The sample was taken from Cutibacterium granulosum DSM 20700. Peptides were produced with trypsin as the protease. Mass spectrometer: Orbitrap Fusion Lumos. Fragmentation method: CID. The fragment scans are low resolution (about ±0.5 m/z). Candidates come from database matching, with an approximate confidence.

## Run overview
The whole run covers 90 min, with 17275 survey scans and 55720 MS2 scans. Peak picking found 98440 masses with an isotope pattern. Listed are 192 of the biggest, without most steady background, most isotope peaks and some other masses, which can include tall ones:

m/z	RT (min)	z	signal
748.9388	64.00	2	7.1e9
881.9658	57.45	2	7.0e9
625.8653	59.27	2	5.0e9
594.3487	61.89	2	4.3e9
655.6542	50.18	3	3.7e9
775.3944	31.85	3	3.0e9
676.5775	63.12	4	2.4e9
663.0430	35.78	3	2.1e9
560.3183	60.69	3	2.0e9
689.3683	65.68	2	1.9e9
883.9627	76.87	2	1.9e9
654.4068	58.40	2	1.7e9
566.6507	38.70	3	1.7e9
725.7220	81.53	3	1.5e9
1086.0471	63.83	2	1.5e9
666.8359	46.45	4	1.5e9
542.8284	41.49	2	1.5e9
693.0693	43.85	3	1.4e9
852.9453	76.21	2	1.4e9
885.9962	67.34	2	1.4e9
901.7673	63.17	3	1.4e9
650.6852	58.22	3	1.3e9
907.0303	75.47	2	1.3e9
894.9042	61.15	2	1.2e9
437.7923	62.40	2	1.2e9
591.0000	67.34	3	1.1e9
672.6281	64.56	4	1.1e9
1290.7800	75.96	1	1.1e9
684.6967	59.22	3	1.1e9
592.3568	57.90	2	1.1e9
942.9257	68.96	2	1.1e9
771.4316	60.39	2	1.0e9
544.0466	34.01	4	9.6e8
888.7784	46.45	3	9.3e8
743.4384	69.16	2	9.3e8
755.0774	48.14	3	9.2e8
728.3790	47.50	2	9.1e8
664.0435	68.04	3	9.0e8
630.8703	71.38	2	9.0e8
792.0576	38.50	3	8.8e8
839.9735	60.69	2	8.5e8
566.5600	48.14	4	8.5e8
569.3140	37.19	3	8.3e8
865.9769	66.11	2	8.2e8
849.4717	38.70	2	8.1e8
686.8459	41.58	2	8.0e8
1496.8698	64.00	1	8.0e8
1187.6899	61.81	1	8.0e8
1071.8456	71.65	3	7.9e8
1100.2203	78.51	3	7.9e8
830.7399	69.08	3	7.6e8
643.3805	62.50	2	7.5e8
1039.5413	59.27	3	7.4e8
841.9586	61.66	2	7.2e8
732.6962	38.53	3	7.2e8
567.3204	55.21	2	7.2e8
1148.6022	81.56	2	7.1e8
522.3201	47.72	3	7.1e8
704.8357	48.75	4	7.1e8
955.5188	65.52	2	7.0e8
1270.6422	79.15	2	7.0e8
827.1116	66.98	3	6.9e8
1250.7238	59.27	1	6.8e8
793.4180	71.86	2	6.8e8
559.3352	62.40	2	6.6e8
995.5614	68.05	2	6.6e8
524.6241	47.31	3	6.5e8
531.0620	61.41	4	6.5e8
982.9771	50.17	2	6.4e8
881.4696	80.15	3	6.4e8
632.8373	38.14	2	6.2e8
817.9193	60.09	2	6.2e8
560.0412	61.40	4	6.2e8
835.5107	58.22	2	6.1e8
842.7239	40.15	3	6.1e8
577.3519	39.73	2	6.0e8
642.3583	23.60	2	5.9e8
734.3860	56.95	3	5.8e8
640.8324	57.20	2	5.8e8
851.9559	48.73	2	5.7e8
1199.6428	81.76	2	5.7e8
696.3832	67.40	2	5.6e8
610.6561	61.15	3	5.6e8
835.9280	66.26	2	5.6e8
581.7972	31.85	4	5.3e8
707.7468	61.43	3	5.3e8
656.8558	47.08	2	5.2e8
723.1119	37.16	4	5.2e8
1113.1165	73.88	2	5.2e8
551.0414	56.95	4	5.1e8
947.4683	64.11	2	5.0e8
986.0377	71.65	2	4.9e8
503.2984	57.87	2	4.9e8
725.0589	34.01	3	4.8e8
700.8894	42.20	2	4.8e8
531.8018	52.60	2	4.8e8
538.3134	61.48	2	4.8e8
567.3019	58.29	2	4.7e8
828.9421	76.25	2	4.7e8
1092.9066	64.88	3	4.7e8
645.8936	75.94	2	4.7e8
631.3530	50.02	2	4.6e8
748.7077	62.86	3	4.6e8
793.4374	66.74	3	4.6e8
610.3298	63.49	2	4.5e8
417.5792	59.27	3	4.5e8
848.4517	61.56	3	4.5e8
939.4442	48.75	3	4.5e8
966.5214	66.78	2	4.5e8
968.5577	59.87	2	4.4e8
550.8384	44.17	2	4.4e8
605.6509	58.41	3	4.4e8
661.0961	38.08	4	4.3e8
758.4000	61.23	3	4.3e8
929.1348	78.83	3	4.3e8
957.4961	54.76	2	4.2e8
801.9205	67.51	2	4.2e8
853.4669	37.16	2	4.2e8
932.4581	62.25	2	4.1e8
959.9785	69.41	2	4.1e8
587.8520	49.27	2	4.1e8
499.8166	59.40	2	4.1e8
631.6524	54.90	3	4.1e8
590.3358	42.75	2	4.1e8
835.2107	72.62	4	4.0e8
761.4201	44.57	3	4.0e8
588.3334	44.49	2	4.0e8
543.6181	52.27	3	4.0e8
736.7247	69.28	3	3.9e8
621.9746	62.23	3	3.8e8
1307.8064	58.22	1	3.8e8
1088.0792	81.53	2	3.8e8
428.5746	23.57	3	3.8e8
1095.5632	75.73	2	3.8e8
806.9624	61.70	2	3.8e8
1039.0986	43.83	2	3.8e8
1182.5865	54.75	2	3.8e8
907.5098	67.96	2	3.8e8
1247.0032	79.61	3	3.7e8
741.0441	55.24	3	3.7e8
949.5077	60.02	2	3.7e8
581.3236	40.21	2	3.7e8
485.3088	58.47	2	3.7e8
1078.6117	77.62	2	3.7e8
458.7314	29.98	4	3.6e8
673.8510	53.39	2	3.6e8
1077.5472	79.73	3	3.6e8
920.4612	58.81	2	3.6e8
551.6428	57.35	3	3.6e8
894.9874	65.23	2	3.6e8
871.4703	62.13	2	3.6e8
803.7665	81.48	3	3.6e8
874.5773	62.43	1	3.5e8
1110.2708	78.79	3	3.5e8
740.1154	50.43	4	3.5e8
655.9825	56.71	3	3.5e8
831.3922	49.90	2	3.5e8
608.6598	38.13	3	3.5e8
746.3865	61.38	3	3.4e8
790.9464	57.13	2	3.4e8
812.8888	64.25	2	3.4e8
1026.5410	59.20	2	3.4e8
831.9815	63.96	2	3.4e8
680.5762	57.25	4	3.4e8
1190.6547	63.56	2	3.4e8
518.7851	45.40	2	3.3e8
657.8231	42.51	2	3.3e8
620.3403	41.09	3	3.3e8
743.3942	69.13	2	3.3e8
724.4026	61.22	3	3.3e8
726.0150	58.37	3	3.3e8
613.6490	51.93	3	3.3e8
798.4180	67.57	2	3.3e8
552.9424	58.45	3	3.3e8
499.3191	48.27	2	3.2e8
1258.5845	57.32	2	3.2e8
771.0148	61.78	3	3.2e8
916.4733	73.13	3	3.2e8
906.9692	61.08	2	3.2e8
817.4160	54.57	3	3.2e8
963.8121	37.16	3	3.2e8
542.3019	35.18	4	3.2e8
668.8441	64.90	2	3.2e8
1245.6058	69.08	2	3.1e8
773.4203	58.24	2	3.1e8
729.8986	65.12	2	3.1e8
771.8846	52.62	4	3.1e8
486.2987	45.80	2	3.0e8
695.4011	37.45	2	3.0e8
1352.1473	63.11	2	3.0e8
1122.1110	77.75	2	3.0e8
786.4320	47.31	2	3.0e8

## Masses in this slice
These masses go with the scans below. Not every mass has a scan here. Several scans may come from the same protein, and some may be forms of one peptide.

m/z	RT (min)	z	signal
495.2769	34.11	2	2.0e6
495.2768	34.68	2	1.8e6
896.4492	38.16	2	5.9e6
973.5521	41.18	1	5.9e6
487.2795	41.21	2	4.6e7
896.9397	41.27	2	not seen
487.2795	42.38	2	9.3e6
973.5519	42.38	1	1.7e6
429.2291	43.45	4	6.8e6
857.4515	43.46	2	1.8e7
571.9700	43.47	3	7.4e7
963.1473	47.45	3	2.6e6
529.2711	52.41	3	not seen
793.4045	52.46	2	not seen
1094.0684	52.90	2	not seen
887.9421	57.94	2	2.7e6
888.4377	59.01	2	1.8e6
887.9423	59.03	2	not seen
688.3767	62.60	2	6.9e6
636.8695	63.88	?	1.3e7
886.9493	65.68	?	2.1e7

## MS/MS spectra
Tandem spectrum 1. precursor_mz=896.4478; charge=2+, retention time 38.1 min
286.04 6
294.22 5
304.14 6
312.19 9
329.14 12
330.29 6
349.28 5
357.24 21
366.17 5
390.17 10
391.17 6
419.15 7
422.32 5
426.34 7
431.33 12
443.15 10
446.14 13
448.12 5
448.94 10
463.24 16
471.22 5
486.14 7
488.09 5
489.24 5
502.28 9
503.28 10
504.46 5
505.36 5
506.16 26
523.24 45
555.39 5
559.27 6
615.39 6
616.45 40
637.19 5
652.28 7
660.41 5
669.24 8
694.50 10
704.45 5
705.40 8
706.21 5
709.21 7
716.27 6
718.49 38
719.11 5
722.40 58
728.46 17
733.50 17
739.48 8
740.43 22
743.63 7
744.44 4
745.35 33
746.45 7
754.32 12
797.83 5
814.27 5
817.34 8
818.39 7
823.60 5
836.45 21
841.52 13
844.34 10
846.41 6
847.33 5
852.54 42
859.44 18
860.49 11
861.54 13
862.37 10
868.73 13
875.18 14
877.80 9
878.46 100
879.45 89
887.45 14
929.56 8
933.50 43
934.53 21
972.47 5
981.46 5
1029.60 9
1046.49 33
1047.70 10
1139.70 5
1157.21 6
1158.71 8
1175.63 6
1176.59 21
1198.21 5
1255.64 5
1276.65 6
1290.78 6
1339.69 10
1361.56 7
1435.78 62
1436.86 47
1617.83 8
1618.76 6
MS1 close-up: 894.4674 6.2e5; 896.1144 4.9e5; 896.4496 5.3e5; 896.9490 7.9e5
Peak annotations:
ion	m/z
y3	431.33
y4	502.28
y5	616.45
y6	745.35
y7	846.41
y8	933.50
y9	1046.49
y10	1175.63
y12	1435.78
y12^2	718.49
b4	357.24
b8	859.44
b11	1176.59
b12	1290.78
b13	1361.56
b15	1617.83
b7-H2O	728.46
b8-H2O	841.52
a4	329.14
a5	426.34
b10-H2O or y9-NH3	1029.60
precursor-H2O^2	887.45
b8 iso1	860.49
y8 iso1	934.53
y12 iso1	1436.86
b15 iso1	1618.76
ID: LTAAPYELSTENAQQR (prob. 99%)
Protein: CRISPR-associated protein CasC (L860_05625, A0A9X5LUL6)

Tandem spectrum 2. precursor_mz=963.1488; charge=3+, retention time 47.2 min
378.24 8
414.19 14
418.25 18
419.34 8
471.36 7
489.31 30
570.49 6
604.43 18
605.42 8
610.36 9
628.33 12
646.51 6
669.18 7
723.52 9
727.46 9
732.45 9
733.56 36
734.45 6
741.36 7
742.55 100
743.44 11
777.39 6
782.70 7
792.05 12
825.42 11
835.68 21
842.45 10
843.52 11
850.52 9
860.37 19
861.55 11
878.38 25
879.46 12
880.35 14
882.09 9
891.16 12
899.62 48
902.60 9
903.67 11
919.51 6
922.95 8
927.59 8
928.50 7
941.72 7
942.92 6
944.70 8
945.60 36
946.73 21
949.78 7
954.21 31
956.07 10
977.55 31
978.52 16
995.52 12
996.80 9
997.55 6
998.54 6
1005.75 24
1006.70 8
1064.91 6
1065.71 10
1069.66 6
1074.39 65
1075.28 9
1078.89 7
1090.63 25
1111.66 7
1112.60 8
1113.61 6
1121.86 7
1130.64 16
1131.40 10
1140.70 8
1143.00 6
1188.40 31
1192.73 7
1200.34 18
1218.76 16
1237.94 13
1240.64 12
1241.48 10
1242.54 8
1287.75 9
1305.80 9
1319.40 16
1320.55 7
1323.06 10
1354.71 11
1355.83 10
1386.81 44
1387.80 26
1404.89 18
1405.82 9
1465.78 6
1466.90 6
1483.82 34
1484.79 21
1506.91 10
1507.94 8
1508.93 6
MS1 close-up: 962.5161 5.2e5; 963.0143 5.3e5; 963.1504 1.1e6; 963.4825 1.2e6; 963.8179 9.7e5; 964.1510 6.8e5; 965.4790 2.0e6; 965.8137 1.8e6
Peak annotations:
ion	m/z
y5	489.31
y6	604.43
y14	1483.82
y14^2	742.55
y15^2	792.05
y16^2	835.68
y17^2	899.62
y18^2	956.07
y19^2	1005.75
y20^2	1074.39
y21^2	1130.64
y22^2	1188.40
y23^2	1237.94
y24^2	1319.40
b3	414.19
b5	628.33
b6	741.36
b7	878.38
b8	977.55
b9	1090.63
b10	1218.76
b11	1305.80
b12	1404.89
b15^2	843.52
b21^2	1200.34
b24^2	1323.06
y5-H2O	471.36
y14-H2O	1465.78
y14-H2O^2	733.56
y19-H2O^2	996.80
y21-H2O^2	1121.86
b5-H2O	610.36
b11-H2O	1287.75
a7	850.52
y13 or b12-H2O	1386.81
y6 iso1	605.42
b7 iso1	879.46
b8 iso1	978.52
b12 iso1	1405.82
y14-H2O iso1	1466.90
y14 iso1	1484.79
ID: SYYVDIHVIQSVPPSNVNRDDTGSPK (prob. 99%)
Protein: CRISPR-associated protein CasC (L860_05625, A0A9X5LUL6)

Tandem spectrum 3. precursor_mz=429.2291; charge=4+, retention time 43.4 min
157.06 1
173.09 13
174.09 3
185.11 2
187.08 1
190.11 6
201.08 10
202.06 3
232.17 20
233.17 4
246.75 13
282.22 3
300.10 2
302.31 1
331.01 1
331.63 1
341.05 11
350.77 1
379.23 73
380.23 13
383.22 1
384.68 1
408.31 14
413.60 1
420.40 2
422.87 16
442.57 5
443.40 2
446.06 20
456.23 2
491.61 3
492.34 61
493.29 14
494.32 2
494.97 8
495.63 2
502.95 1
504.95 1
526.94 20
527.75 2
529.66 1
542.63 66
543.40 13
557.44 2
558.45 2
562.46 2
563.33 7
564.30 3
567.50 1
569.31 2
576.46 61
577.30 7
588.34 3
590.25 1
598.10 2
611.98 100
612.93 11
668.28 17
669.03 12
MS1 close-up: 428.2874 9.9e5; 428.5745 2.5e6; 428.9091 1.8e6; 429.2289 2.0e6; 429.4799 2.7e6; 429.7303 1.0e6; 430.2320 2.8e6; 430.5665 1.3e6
Peak annotations:
ion	m/z
y2	232.17
y3	379.23
y3^2	190.11
y4	492.34
y4^2	246.75
y5	563.33
b10^2	526.94
b11^2	576.46
b12^2	611.98
b12^3	408.31
b13^2	668.28
b13^3	446.06
y3 iso1	380.23
y4 iso1	493.29
ID: KVADSDHGIEVALFGR (prob. 90%)
Protein: CRISPR-associated protein CasC (L860_05625, A0A9X5LUL6)

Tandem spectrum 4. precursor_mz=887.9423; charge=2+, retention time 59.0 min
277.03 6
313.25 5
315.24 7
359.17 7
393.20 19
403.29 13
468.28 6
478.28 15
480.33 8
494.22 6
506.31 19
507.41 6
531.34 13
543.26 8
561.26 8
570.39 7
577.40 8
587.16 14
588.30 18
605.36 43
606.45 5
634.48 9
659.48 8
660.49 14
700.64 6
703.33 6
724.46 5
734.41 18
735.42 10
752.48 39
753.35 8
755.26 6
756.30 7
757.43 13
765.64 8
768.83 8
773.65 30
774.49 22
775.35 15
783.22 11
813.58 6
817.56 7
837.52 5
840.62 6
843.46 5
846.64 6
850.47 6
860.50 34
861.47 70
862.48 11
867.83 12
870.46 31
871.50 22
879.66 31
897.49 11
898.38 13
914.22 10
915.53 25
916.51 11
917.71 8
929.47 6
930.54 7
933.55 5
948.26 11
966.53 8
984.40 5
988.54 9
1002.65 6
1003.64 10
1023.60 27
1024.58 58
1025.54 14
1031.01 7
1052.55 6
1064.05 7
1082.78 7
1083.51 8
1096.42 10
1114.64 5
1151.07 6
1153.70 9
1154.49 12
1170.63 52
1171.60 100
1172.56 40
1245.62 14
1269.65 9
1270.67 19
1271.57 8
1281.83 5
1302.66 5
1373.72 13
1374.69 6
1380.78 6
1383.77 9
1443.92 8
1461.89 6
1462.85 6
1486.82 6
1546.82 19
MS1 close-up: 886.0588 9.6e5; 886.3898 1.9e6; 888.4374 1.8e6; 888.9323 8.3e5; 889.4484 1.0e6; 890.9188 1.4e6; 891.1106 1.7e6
Peak annotations:
ion	m/z
y3	403.29
y4	531.34
y5	659.48
y7	860.50
y8	1023.60
y9	1170.63
y10	1269.65
y13^2	837.52
b3	393.20
b4	506.31
b5	605.36
b6	752.48
b7	915.53
b8	1002.65
y7-NH3	843.46
b5-NH3	588.30
b6-H2O	734.41
b7-H2O	897.49
a4	478.28
a5	577.40
a6	724.46
y12^2 or y6	773.65
b4 iso1	507.41
b5 iso1	606.45
b6 iso1	753.35
b7 iso1	916.51
ID: TQYLVFYSNQQLDR (prob. 99%)
Protein: CRISPR-associated protein CasC (L860_05625, A0A9X5LUL6)

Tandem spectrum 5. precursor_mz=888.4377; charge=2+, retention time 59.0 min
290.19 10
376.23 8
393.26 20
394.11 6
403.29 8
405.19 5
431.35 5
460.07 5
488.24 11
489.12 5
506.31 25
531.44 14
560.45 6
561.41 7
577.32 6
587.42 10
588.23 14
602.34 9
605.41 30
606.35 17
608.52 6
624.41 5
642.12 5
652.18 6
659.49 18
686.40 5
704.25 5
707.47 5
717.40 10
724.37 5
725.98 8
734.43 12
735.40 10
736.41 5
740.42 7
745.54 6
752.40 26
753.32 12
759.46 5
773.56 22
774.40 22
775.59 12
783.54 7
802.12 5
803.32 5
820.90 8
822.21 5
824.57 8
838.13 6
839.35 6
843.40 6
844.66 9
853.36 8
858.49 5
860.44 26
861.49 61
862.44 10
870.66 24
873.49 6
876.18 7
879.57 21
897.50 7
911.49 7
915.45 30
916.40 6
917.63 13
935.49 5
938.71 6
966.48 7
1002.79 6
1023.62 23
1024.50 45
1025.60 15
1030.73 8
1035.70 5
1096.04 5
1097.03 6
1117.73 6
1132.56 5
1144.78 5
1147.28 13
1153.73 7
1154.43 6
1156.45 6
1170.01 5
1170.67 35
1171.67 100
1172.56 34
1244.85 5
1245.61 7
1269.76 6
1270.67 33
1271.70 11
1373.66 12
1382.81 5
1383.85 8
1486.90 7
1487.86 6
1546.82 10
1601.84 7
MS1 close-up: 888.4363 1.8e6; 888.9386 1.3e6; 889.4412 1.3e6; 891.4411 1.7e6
Peak annotations:
ion	m/z
y2	290.19
y3	403.29
y4	531.44
y5	659.49
y6	773.56
y7	860.44
y8	1023.62
y9	1170.67
y10	1269.76
y11	1382.81
y13^2	838.13
b9	1117.73
b10	1245.61
b11	1373.66
b12	1486.90
b13	1601.84
y9-NH3	1153.73
b3-H2O	376.23
precursor-H2O^2	879.57
b12 iso1	1487.86
ID: TEYLVFYSNQQLDR (prob. 98%)
Protein: CRISPR-associated protein CasC (L860_05625, A0A9X5LUL6) (or a close relative)

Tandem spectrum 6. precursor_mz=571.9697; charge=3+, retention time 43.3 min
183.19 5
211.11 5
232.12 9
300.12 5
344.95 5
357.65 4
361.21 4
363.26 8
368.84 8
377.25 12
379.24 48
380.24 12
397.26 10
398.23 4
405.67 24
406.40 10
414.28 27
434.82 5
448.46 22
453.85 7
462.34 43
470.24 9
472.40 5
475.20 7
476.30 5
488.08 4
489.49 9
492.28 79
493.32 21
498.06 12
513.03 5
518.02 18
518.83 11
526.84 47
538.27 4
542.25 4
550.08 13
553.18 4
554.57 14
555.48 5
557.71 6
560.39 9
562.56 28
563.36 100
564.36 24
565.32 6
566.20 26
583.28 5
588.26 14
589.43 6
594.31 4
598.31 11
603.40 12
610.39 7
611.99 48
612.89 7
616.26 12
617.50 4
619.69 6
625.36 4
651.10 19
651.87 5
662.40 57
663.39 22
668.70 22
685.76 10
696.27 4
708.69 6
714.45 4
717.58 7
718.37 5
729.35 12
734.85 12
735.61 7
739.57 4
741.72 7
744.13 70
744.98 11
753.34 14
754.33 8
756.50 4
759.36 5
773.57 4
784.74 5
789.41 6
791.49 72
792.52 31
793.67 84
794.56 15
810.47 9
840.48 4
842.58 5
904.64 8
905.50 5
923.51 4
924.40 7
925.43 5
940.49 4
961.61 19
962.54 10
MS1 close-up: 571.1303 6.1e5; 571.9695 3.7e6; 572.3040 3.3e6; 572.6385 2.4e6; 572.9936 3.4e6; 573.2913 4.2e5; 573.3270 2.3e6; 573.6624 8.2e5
The same neutral mass as scan 3, in a different charge state and at about the same time. Shared peaks include that scan's b10^2, b12^2, b13^2, y2, y3, y4 and y5.
Peak annotations:
ion	m/z
y2	232.12
y3	379.24
y4	492.28
y5	563.36
y6	662.40
y7	791.49
y8	904.64
y9	961.61
y10^2	550.08
y12^2	651.10
y14^2	744.13
y15^2	793.67
b4	414.28
b6	616.26
b7	753.34
b7^2	377.25
b8	810.47
b9	923.51
b9^2	462.34
b10^2	526.84
b12^2	611.99
b13^2	668.70
b8^2 or y11^3	405.67
b6-H2O or y11-H2O^2	598.31
precursor-H2O^3	566.20
y3 iso1	380.24
y4 iso1	493.32
y5 iso1	564.36
y6 iso1	663.39
b7 iso1	754.33
y7 iso1	792.52
y9 iso1	962.54
ID: KVADSDHGIEVALFGR (prob. 99%)
Protein: CRISPR-associated protein CasC (L860_05625, A0A9X5LUL6)

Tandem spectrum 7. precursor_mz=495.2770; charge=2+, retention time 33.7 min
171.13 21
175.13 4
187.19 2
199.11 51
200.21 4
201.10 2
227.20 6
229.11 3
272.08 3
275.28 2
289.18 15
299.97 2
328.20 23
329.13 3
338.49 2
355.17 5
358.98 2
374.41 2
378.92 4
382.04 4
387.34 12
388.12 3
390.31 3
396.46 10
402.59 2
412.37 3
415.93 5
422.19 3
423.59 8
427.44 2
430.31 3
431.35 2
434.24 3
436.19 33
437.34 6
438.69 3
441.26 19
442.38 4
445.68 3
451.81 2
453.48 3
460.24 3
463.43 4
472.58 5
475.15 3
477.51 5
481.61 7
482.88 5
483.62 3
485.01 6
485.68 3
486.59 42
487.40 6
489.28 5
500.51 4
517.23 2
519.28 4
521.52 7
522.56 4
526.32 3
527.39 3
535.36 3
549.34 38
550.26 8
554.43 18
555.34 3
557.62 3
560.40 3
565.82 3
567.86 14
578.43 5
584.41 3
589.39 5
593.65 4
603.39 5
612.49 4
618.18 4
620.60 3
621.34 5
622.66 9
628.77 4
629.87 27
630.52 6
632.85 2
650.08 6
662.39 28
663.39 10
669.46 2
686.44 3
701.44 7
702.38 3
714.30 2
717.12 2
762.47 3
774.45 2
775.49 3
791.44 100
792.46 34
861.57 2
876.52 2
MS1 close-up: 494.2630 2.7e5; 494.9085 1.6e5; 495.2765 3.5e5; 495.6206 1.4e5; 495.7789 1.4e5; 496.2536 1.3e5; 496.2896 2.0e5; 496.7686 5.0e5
Peak annotations:
ion	m/z
y1	175.13
y2	289.18
y3	436.19
y4	549.34
y5	662.39
y6	791.44
y6^2	396.46
b2	199.11
b3	328.20
b4	441.26
b5	554.43
b6	701.44
y6-NH3	774.45
y6-H2O^2	387.34
a2	171.13
precursor-H2O^2	486.59
y3 iso1	437.34
b4 iso1	442.38
y4 iso1	550.26
b5 iso1	555.34
y5 iso1	663.39
b6 iso1	702.38
y6 iso1	792.46
ID: VVELLM[Oxidation]NR (prob. 99%)
Protein: CRISPR-associated protein CasC (L860_05625, A0A9X5LUL6)

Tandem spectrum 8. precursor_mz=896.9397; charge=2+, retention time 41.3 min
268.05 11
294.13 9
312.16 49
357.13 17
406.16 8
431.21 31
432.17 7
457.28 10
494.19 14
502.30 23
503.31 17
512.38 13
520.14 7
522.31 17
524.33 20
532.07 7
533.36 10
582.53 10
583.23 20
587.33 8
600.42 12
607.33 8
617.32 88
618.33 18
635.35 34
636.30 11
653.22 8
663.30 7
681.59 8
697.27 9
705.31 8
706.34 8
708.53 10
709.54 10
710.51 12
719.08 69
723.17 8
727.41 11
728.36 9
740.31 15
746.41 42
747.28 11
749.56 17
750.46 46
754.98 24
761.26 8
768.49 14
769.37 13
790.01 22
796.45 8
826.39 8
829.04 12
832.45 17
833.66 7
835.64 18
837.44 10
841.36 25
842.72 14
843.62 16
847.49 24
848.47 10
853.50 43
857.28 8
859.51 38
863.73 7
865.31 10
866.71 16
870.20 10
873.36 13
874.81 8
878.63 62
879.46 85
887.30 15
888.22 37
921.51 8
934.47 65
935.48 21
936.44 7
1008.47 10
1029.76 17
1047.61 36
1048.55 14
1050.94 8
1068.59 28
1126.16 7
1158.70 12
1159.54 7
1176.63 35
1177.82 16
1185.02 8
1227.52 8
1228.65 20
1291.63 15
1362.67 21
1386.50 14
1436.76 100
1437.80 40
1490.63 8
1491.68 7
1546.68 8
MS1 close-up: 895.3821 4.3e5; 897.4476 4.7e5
Relative to scan 1, this peptide measures about 0.98 Da heavier. The peaks in common include scan 1's b4, b8, y3 and y4.
Peak annotations:
ion	m/z
y3	431.21
y4	502.30
y5	617.32
y7	847.49
y8	934.47
y9^2	524.33
y10	1176.63
y12	1436.76
y12^2	719.08
y14^2	790.01
b4	357.13
b8	859.51
b12	1291.63
b13	1362.67
y6 or b7	746.41
y9 or b10	1047.61
b14 or y13-NH3	1490.63
precursor-H2O^2	888.22
y3 iso1	432.17
y5 iso1	618.33
y7 iso1	848.47
y8 iso1	935.48
y10 iso1	1177.82
y12 iso1	1437.80
ID: LTAAPYELSTEN[Deamidated]AQQR (prob. 55%); or another sequence or form (prob. 45%)
Protein: CRISPR-associated protein CasC (L860_05625, A0A9X5LUL6), if the peptide is right

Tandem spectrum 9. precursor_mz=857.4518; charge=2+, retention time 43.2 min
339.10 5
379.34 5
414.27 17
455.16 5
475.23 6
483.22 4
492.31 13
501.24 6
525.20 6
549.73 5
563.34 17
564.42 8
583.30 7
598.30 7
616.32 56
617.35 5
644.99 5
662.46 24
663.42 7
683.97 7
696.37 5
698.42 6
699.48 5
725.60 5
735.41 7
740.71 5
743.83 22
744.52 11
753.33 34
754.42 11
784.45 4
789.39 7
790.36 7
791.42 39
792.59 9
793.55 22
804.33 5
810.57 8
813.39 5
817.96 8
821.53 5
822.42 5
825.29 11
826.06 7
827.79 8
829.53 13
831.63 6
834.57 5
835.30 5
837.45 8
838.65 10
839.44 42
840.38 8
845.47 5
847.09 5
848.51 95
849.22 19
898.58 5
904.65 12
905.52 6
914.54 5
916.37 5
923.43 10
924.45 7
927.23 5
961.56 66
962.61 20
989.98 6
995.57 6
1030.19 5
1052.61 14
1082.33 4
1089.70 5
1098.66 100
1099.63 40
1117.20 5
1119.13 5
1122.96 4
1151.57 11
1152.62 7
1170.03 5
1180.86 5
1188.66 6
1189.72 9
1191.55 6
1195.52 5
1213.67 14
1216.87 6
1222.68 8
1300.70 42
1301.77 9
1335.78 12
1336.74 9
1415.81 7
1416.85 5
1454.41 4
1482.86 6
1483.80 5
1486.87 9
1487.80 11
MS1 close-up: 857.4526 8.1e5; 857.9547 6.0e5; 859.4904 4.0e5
Same neutral mass as scan 3, in a different charge state and at about the same time. The peaks in common include that scan's y3, y4 and y5.
Peak annotations:
ion	m/z
y3	379.34
y4	492.31
y5	563.34
y6	662.46
y7	791.42
y8	904.65
y9	961.56
y10	1098.66
y11	1213.67
y12	1300.70
y13	1415.81
y14	1486.87
y14^2	743.83
y15^2	793.55
b4	414.27
b5	501.24
b6	616.32
b7	753.33
b9	923.43
b10	1052.61
b11	1151.57
b12	1222.68
b13	1335.78
b14	1482.86
y4-NH3	475.23
b5-H2O	483.22
b6-H2O	598.30
b7-H2O	735.41
precursor-H2O^2	848.51
y5 iso1	564.42
b6 iso1	617.35
y6 iso1	663.42
b7 iso1	754.42
y7 iso1	792.59
b9 iso1	924.45
y9 iso1	962.61
y10 iso1	1099.63
b11 iso1	1152.62
y12 iso1	1301.77
b13 iso1	1336.74
y13 iso1	1416.85
b14 iso1	1483.80
ID: KVADSDHGIEVALFGR (prob. 99%)
Protein: CRISPR-associated protein CasC (L860_05625, A0A9X5LUL6)

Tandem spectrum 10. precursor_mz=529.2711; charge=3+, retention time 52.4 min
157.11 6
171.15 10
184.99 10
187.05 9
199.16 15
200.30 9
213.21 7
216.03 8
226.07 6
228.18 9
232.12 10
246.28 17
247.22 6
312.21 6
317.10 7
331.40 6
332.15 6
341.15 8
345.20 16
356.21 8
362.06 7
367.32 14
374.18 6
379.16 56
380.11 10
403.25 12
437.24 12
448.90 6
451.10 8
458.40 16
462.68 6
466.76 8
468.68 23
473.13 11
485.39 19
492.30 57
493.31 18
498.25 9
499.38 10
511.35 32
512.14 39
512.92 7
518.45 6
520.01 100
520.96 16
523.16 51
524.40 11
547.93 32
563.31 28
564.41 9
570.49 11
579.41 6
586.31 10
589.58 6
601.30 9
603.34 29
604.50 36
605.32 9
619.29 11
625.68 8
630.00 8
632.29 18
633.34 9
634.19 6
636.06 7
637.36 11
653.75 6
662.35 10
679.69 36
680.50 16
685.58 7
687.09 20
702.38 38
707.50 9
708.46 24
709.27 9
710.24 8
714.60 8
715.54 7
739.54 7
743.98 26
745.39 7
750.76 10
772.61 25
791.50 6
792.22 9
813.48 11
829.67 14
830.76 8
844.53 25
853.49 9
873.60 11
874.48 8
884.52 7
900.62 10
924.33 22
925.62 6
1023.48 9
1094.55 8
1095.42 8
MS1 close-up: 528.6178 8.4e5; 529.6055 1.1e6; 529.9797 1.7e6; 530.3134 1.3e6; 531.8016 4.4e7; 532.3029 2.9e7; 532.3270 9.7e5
Against scan 6, this peptide measures about 128.10 Da lighter. The peaks in common include that scan's y2, y3, y4, y5, y6, y7 and y14^2. Shifted by that mass, divided by the ion's charge: scan 6's b10^2 to 462.68 (b9^2 here), b12^2 to 547.93 (b11^2 here), b13^2 to 604.50 (b12^2 here).
Peak annotations:
ion	m/z
y2	232.12
y3	379.16
y4	492.30
y5	563.31
y6	662.35
y7	791.50
y13^2	708.46
y14^2	743.98
b2	171.15
b9	924.33
b9^2	462.68
b10	1023.48
b10^2	512.14
b11	1094.55
b11^2	547.93
b12^2	604.50
y1-H2O	157.11
y3-NH3	362.06
precursor-H2O^3	523.16
y3 iso1	380.11
y4 iso1	493.31
y5 iso1	564.41
ID: VADSDHGIEVALFGR (prob. 99%)
Protein: CRISPR-associated protein CasC (L860_05625, A0A9X5LUL6)

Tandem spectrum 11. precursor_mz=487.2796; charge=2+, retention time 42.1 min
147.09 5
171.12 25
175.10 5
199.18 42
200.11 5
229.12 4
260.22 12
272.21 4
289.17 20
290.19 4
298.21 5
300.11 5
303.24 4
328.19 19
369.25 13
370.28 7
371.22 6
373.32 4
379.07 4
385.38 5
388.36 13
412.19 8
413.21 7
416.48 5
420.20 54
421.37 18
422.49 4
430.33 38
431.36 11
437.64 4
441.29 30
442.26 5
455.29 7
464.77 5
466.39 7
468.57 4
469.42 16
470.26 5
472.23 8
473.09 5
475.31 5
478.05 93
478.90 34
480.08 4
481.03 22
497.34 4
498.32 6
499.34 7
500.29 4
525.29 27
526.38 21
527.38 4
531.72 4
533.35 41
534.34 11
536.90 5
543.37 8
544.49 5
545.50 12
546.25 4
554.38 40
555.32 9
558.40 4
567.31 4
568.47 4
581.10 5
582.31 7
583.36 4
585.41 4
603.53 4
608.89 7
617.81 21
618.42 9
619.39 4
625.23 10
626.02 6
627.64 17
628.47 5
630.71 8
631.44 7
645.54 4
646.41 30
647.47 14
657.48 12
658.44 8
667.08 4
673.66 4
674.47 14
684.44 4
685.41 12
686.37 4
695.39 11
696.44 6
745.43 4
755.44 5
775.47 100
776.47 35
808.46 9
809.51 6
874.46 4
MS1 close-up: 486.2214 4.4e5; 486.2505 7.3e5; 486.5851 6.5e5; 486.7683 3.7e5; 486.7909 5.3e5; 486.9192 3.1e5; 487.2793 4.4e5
Against scan 7, this peptide measures about 15.99 Da lighter. Shared peaks include scan 7's b2, b3, b4, b5, y1 and y2. Moved by the same mass: that scan's b6 to 685.41, y3 to 420.20, y4 to 533.35, y5 to 646.41, y6 to 775.47.
Peak annotations:
ion	m/z
y1	175.10
y2	289.17
y3	420.20
y4	533.35
y5	646.41
y6	775.47
y6^2	388.36
y7	874.46
b2	199.18
b3	328.19
b4	441.29
b5	554.38
b6	685.41
y2-NH3	272.21
a2	171.12
precursor-H2O^2	478.05
y3 iso1	421.37
b4 iso1	442.26
y4 iso1	534.34
b5 iso1	555.32
y5 iso1	647.47
b6 iso1	686.37
y6 iso1	776.47
ID: VVELLMNR (prob. 99%)
Protein: CRISPR-associated protein CasC (L860_05625, A0A9X5LUL6)

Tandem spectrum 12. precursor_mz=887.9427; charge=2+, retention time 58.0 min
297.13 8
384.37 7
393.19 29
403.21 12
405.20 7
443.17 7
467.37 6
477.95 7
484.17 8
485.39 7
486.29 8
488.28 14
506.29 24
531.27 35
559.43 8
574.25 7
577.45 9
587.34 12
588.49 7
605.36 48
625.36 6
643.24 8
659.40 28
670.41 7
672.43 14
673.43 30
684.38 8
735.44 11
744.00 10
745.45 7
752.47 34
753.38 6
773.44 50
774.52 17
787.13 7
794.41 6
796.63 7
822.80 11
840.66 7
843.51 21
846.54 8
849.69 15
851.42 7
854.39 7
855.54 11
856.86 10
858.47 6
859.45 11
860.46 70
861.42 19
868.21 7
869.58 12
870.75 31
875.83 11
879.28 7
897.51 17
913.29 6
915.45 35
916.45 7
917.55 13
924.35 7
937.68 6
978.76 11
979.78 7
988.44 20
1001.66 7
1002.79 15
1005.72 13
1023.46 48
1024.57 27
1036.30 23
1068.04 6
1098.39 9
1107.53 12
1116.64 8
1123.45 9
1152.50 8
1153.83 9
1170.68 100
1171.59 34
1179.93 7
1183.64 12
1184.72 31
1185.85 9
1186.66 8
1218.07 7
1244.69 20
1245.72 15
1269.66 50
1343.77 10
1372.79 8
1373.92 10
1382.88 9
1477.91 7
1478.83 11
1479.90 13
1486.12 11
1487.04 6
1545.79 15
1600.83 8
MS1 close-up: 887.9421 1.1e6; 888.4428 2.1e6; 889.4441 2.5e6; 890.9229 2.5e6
Same precursor as scan 4. Recurring here: scan 4's b7, y3, y4, y5, y7, y8, y9 and y10.
Peak annotations:
ion	m/z
y3	403.21
y4	531.27
y5	659.40
y6	773.44
y7	860.46
y8	1023.46
y9	1170.68
y10	1269.66
y11	1382.88
y12	1545.79
b3	393.19
b4	506.29
b5	605.36
b6	752.47
b7	915.45
b9	1116.64
b10	1244.69
b11	1372.79
b13	1600.83
y9-H2O	1152.50
b4-H2O	488.28
b5-H2O	587.34
b6-NH3	735.44
b7-H2O	897.51
b6 iso1	753.38
y6 iso1	774.52
y7 iso1	861.42
b7 iso1	916.45
y8 iso1	1024.57
y9 iso1	1171.59
b10 iso1	1245.72
ID: TQYLVFYSNQQLDR (prob. 99%)
Protein: CRISPR-associated protein CasC (L860_05625, A0A9X5LUL6)

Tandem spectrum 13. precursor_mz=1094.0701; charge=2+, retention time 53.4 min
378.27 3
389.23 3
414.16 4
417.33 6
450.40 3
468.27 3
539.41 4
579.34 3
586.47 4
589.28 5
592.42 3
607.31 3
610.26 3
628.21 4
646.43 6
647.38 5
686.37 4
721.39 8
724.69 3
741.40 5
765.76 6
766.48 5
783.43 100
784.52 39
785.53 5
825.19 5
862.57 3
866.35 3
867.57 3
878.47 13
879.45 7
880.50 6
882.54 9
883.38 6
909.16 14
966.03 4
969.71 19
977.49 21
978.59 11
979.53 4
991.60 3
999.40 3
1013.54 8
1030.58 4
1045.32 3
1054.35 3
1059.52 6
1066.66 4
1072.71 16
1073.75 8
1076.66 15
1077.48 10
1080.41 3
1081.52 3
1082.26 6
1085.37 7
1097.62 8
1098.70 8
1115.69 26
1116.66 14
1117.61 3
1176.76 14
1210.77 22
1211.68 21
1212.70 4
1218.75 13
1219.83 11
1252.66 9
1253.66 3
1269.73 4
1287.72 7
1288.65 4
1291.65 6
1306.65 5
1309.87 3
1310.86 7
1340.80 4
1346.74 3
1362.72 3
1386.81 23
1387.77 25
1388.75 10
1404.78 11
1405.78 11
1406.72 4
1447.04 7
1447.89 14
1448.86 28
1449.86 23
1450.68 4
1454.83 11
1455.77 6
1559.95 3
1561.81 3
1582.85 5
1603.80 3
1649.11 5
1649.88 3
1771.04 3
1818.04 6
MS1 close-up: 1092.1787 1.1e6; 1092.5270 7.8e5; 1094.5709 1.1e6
Compared with scan 2, the neutral mass is about 700.30 Da lighter. Shared peaks include scan 2's b3, b6, b7, b8, b10 and b12. Moved by the same mass: that scan's y14 to 783.43 (y7 here).
Peak annotations:
ion	m/z
y5	589.28
y6	686.37
y7	783.43
y8	882.54
y9	969.71
y10	1097.62
y11	1210.77
y12	1309.87
y14	1559.95
b3	414.16
b6	741.40
b7	878.47
b8	977.49
b10	1218.75
b12	1404.78
y7-NH3	766.48
b5-H2O	610.26
b9-H2O	1072.71
b11-H2O	1287.72
b12-H2O	1386.81
b12-NH3	1387.77
y7 iso1	784.52
b7 iso1	879.45
y8 iso1	883.38
b8 iso1	978.59
b9-H2O iso1	1073.75
y11 iso1	1211.68
b10 iso1	1219.83
b12-NH3 iso1	1388.75
b12 iso1	1405.78
ID: SYYVDIHVIQSVPPSNVNR (prob. 99%)
Protein: CRISPR-associated protein CasC (L860_05625, A0A9X5LUL6)

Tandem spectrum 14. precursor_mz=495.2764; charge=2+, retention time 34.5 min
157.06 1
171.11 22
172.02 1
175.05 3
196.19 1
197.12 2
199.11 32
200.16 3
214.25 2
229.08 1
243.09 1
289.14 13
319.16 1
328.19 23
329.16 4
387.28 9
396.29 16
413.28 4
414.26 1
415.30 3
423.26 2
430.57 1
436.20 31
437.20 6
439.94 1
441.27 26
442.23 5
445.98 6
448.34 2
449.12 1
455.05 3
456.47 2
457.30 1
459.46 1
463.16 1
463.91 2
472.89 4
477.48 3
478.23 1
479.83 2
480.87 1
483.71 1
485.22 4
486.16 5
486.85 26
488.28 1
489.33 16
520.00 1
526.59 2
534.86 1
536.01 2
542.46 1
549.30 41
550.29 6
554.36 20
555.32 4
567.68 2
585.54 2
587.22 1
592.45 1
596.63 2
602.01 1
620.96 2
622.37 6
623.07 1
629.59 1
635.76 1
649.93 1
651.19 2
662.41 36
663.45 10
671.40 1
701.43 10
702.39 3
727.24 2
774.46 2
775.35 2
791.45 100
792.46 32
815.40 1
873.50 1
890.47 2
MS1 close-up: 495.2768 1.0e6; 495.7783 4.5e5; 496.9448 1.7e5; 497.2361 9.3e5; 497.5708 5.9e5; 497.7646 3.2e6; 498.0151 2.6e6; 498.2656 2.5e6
Same precursor as scan 7. Shared peaks include that scan's b6, y1, y2, y3, y4, y5, y6 and y6^2.
Peak annotations:
ion	m/z
y1	175.05
y2	289.14
y3	436.20
y4	549.30
y5	662.41
y6	791.45
y6^2	396.29
y7^2	445.98
b2	199.11
b3	328.19
b4	441.27
b5	554.36
b6	701.43
y6-H2O^2	387.28
a2	171.11
a4	413.28
y3 iso1	437.20
b4 iso1	442.23
y4 iso1	550.29
b5 iso1	555.32
y5 iso1	663.45
b6 iso1	702.39
y6 iso1	792.46
ID: VVELLM[Oxidation]NR (prob. 99%)
Protein: CRISPR-associated protein CasC (L860_05625, A0A9X5LUL6)

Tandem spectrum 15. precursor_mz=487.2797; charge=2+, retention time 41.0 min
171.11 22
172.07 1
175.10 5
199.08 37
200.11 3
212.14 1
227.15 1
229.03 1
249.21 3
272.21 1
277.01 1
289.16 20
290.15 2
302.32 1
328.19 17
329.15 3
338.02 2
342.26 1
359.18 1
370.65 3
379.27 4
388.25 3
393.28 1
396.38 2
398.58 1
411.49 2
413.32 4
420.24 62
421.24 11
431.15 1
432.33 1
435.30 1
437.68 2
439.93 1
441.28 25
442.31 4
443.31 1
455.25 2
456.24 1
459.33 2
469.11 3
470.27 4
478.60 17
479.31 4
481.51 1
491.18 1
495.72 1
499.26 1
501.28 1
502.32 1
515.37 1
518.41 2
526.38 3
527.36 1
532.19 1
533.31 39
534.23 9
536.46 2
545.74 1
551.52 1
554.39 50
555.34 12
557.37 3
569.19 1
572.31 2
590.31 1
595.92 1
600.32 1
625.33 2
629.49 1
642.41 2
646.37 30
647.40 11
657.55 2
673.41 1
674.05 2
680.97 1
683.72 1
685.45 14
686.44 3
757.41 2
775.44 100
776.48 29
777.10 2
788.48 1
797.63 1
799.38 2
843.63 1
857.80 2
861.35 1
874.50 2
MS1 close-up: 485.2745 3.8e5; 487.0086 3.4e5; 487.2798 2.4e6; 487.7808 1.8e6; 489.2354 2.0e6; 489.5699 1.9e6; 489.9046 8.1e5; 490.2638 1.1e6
Same precursor as scan 11. The peaks in common include that scan's y1, y2, y3, y4, y5, y6, y6^2 and y7.
Peak annotations:
ion	m/z
y1	175.10
y2	289.16
y3	420.24
y4	533.31
y5	646.37
y6	775.44
y6^2	388.25
y7	874.50
b2	199.08
b3	328.19
b4	441.28
b5	554.39
b6	685.45
y6-H2O^2	379.27
a2	171.11
a4	413.32
a5	526.38
precursor-H2O^2	478.60
y3 iso1	421.24
b4 iso1	442.31
y4 iso1	534.23
b5 iso1	555.34
y5 iso1	647.40
b6 iso1	686.44
y6 iso1	776.48
ID: VVELLMNR (prob. 99%)
Protein: CRISPR-associated protein CasC (L860_05625, A0A9X5LUL6)

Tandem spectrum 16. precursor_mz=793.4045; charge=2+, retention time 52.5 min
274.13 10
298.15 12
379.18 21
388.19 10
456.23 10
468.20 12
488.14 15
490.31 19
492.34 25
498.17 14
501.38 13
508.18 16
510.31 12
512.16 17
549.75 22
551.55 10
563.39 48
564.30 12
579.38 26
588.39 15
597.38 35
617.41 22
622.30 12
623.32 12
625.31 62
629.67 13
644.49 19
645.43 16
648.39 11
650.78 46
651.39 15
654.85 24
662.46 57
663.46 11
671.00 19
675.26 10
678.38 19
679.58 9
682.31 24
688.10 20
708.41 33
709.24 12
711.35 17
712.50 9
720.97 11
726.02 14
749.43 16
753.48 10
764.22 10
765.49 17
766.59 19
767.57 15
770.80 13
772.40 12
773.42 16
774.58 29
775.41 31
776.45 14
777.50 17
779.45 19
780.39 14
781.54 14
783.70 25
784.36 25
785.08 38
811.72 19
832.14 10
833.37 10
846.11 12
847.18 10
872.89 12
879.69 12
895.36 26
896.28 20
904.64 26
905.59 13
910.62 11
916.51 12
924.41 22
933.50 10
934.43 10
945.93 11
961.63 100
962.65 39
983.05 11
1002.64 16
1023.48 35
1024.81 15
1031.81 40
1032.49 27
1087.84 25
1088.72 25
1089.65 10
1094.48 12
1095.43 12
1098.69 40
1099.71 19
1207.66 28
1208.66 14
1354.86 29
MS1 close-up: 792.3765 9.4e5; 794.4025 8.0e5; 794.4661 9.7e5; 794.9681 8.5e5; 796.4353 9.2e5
The same neutral mass as scan 10, at another charge and at about the same time. Shared peaks include that scan's b9, b10, b11, y3, y4, y5, y6 and y13^2.
Peak annotations:
ion	m/z
y3	379.18
y4	492.34
y5	563.39
y6	662.46
y8	904.64
y9	961.63
y10	1098.69
y12^2	650.78
y13^2	708.41
b5	488.14
b6	625.31
b7	682.31
b9	924.41
b10	1023.48
b11	1094.48
b12	1207.66
y6-H2O	644.49
precursor-H2O^2	784.36
y5 iso1	564.30
y6 iso1	663.46
y8 iso1	905.59
y9 iso1	962.65
y10 iso1	1099.71
b12 iso1	1208.66
ID: VADSDHGIEVALFGR (prob. 99%)
Protein: CRISPR-associated protein CasC (L860_05625, A0A9X5LUL6)

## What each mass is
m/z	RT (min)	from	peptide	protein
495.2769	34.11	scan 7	VVELLM[Oxidation]NR	CRISPR-associated protein CasC (A0A9X5LUL6)
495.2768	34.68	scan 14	VVELLM[Oxidation]NR	CRISPR-associated protein CasC (A0A9X5LUL6)
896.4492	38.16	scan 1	LTAAPYELSTENAQQR	CRISPR-associated protein CasC (A0A9X5LUL6)
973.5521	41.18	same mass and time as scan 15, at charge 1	VVELLMNR	CRISPR-associated protein CasC (A0A9X5LUL6)
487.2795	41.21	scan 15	VVELLMNR	CRISPR-associated protein CasC (A0A9X5LUL6)
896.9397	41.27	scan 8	LTAAPYELSTEN[Deamidated]AQQR (uncertain)	CRISPR-associated protein CasC (A0A9X5LUL6), if the peptide is right
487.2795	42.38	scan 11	VVELLMNR	CRISPR-associated protein CasC (A0A9X5LUL6)
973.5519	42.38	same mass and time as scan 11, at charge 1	VVELLMNR	CRISPR-associated protein CasC (A0A9X5LUL6)
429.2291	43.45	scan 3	KVADSDHGIEVALFGR	CRISPR-associated protein CasC (A0A9X5LUL6)
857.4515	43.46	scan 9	KVADSDHGIEVALFGR	CRISPR-associated protein CasC (A0A9X5LUL6)
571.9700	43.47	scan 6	KVADSDHGIEVALFGR	CRISPR-associated protein CasC (A0A9X5LUL6)
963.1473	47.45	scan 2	SYYVDIHVIQSVPPSNVNRDDTGSPK	CRISPR-associated protein CasC (A0A9X5LUL6)
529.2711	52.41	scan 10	VADSDHGIEVALFGR	CRISPR-associated protein CasC (A0A9X5LUL6)
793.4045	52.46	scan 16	VADSDHGIEVALFGR	CRISPR-associated protein CasC (A0A9X5LUL6)
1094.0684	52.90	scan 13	SYYVDIHVIQSVPPSNVNR	CRISPR-associated protein CasC (A0A9X5LUL6)
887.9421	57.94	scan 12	TQYLVFYSNQQLDR	CRISPR-associated protein CasC (A0A9X5LUL6)
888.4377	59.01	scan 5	TEYLVFYSNQQLDR	CRISPR-associated protein CasC (A0A9X5LUL6) (or a close relative)
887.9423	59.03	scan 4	TQYLVFYSNQQLDR	CRISPR-associated protein CasC (A0A9X5LUL6)
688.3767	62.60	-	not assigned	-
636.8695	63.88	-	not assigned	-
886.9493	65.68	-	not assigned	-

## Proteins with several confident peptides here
- Scans 1, 2, 3, 4, 5, 6, 7, 9, 10, 11, 12, 13, 14, 15 and 16: 8 peptides of CRISPR-associated protein CasC (L860_05625, A0A9X5LUL6). These scans cover residues 3-28, 69-92, 121-134 and 153-168 of its 374 residues. 1 of the peptides could also come from a close relative. Scan 8 may belong here too.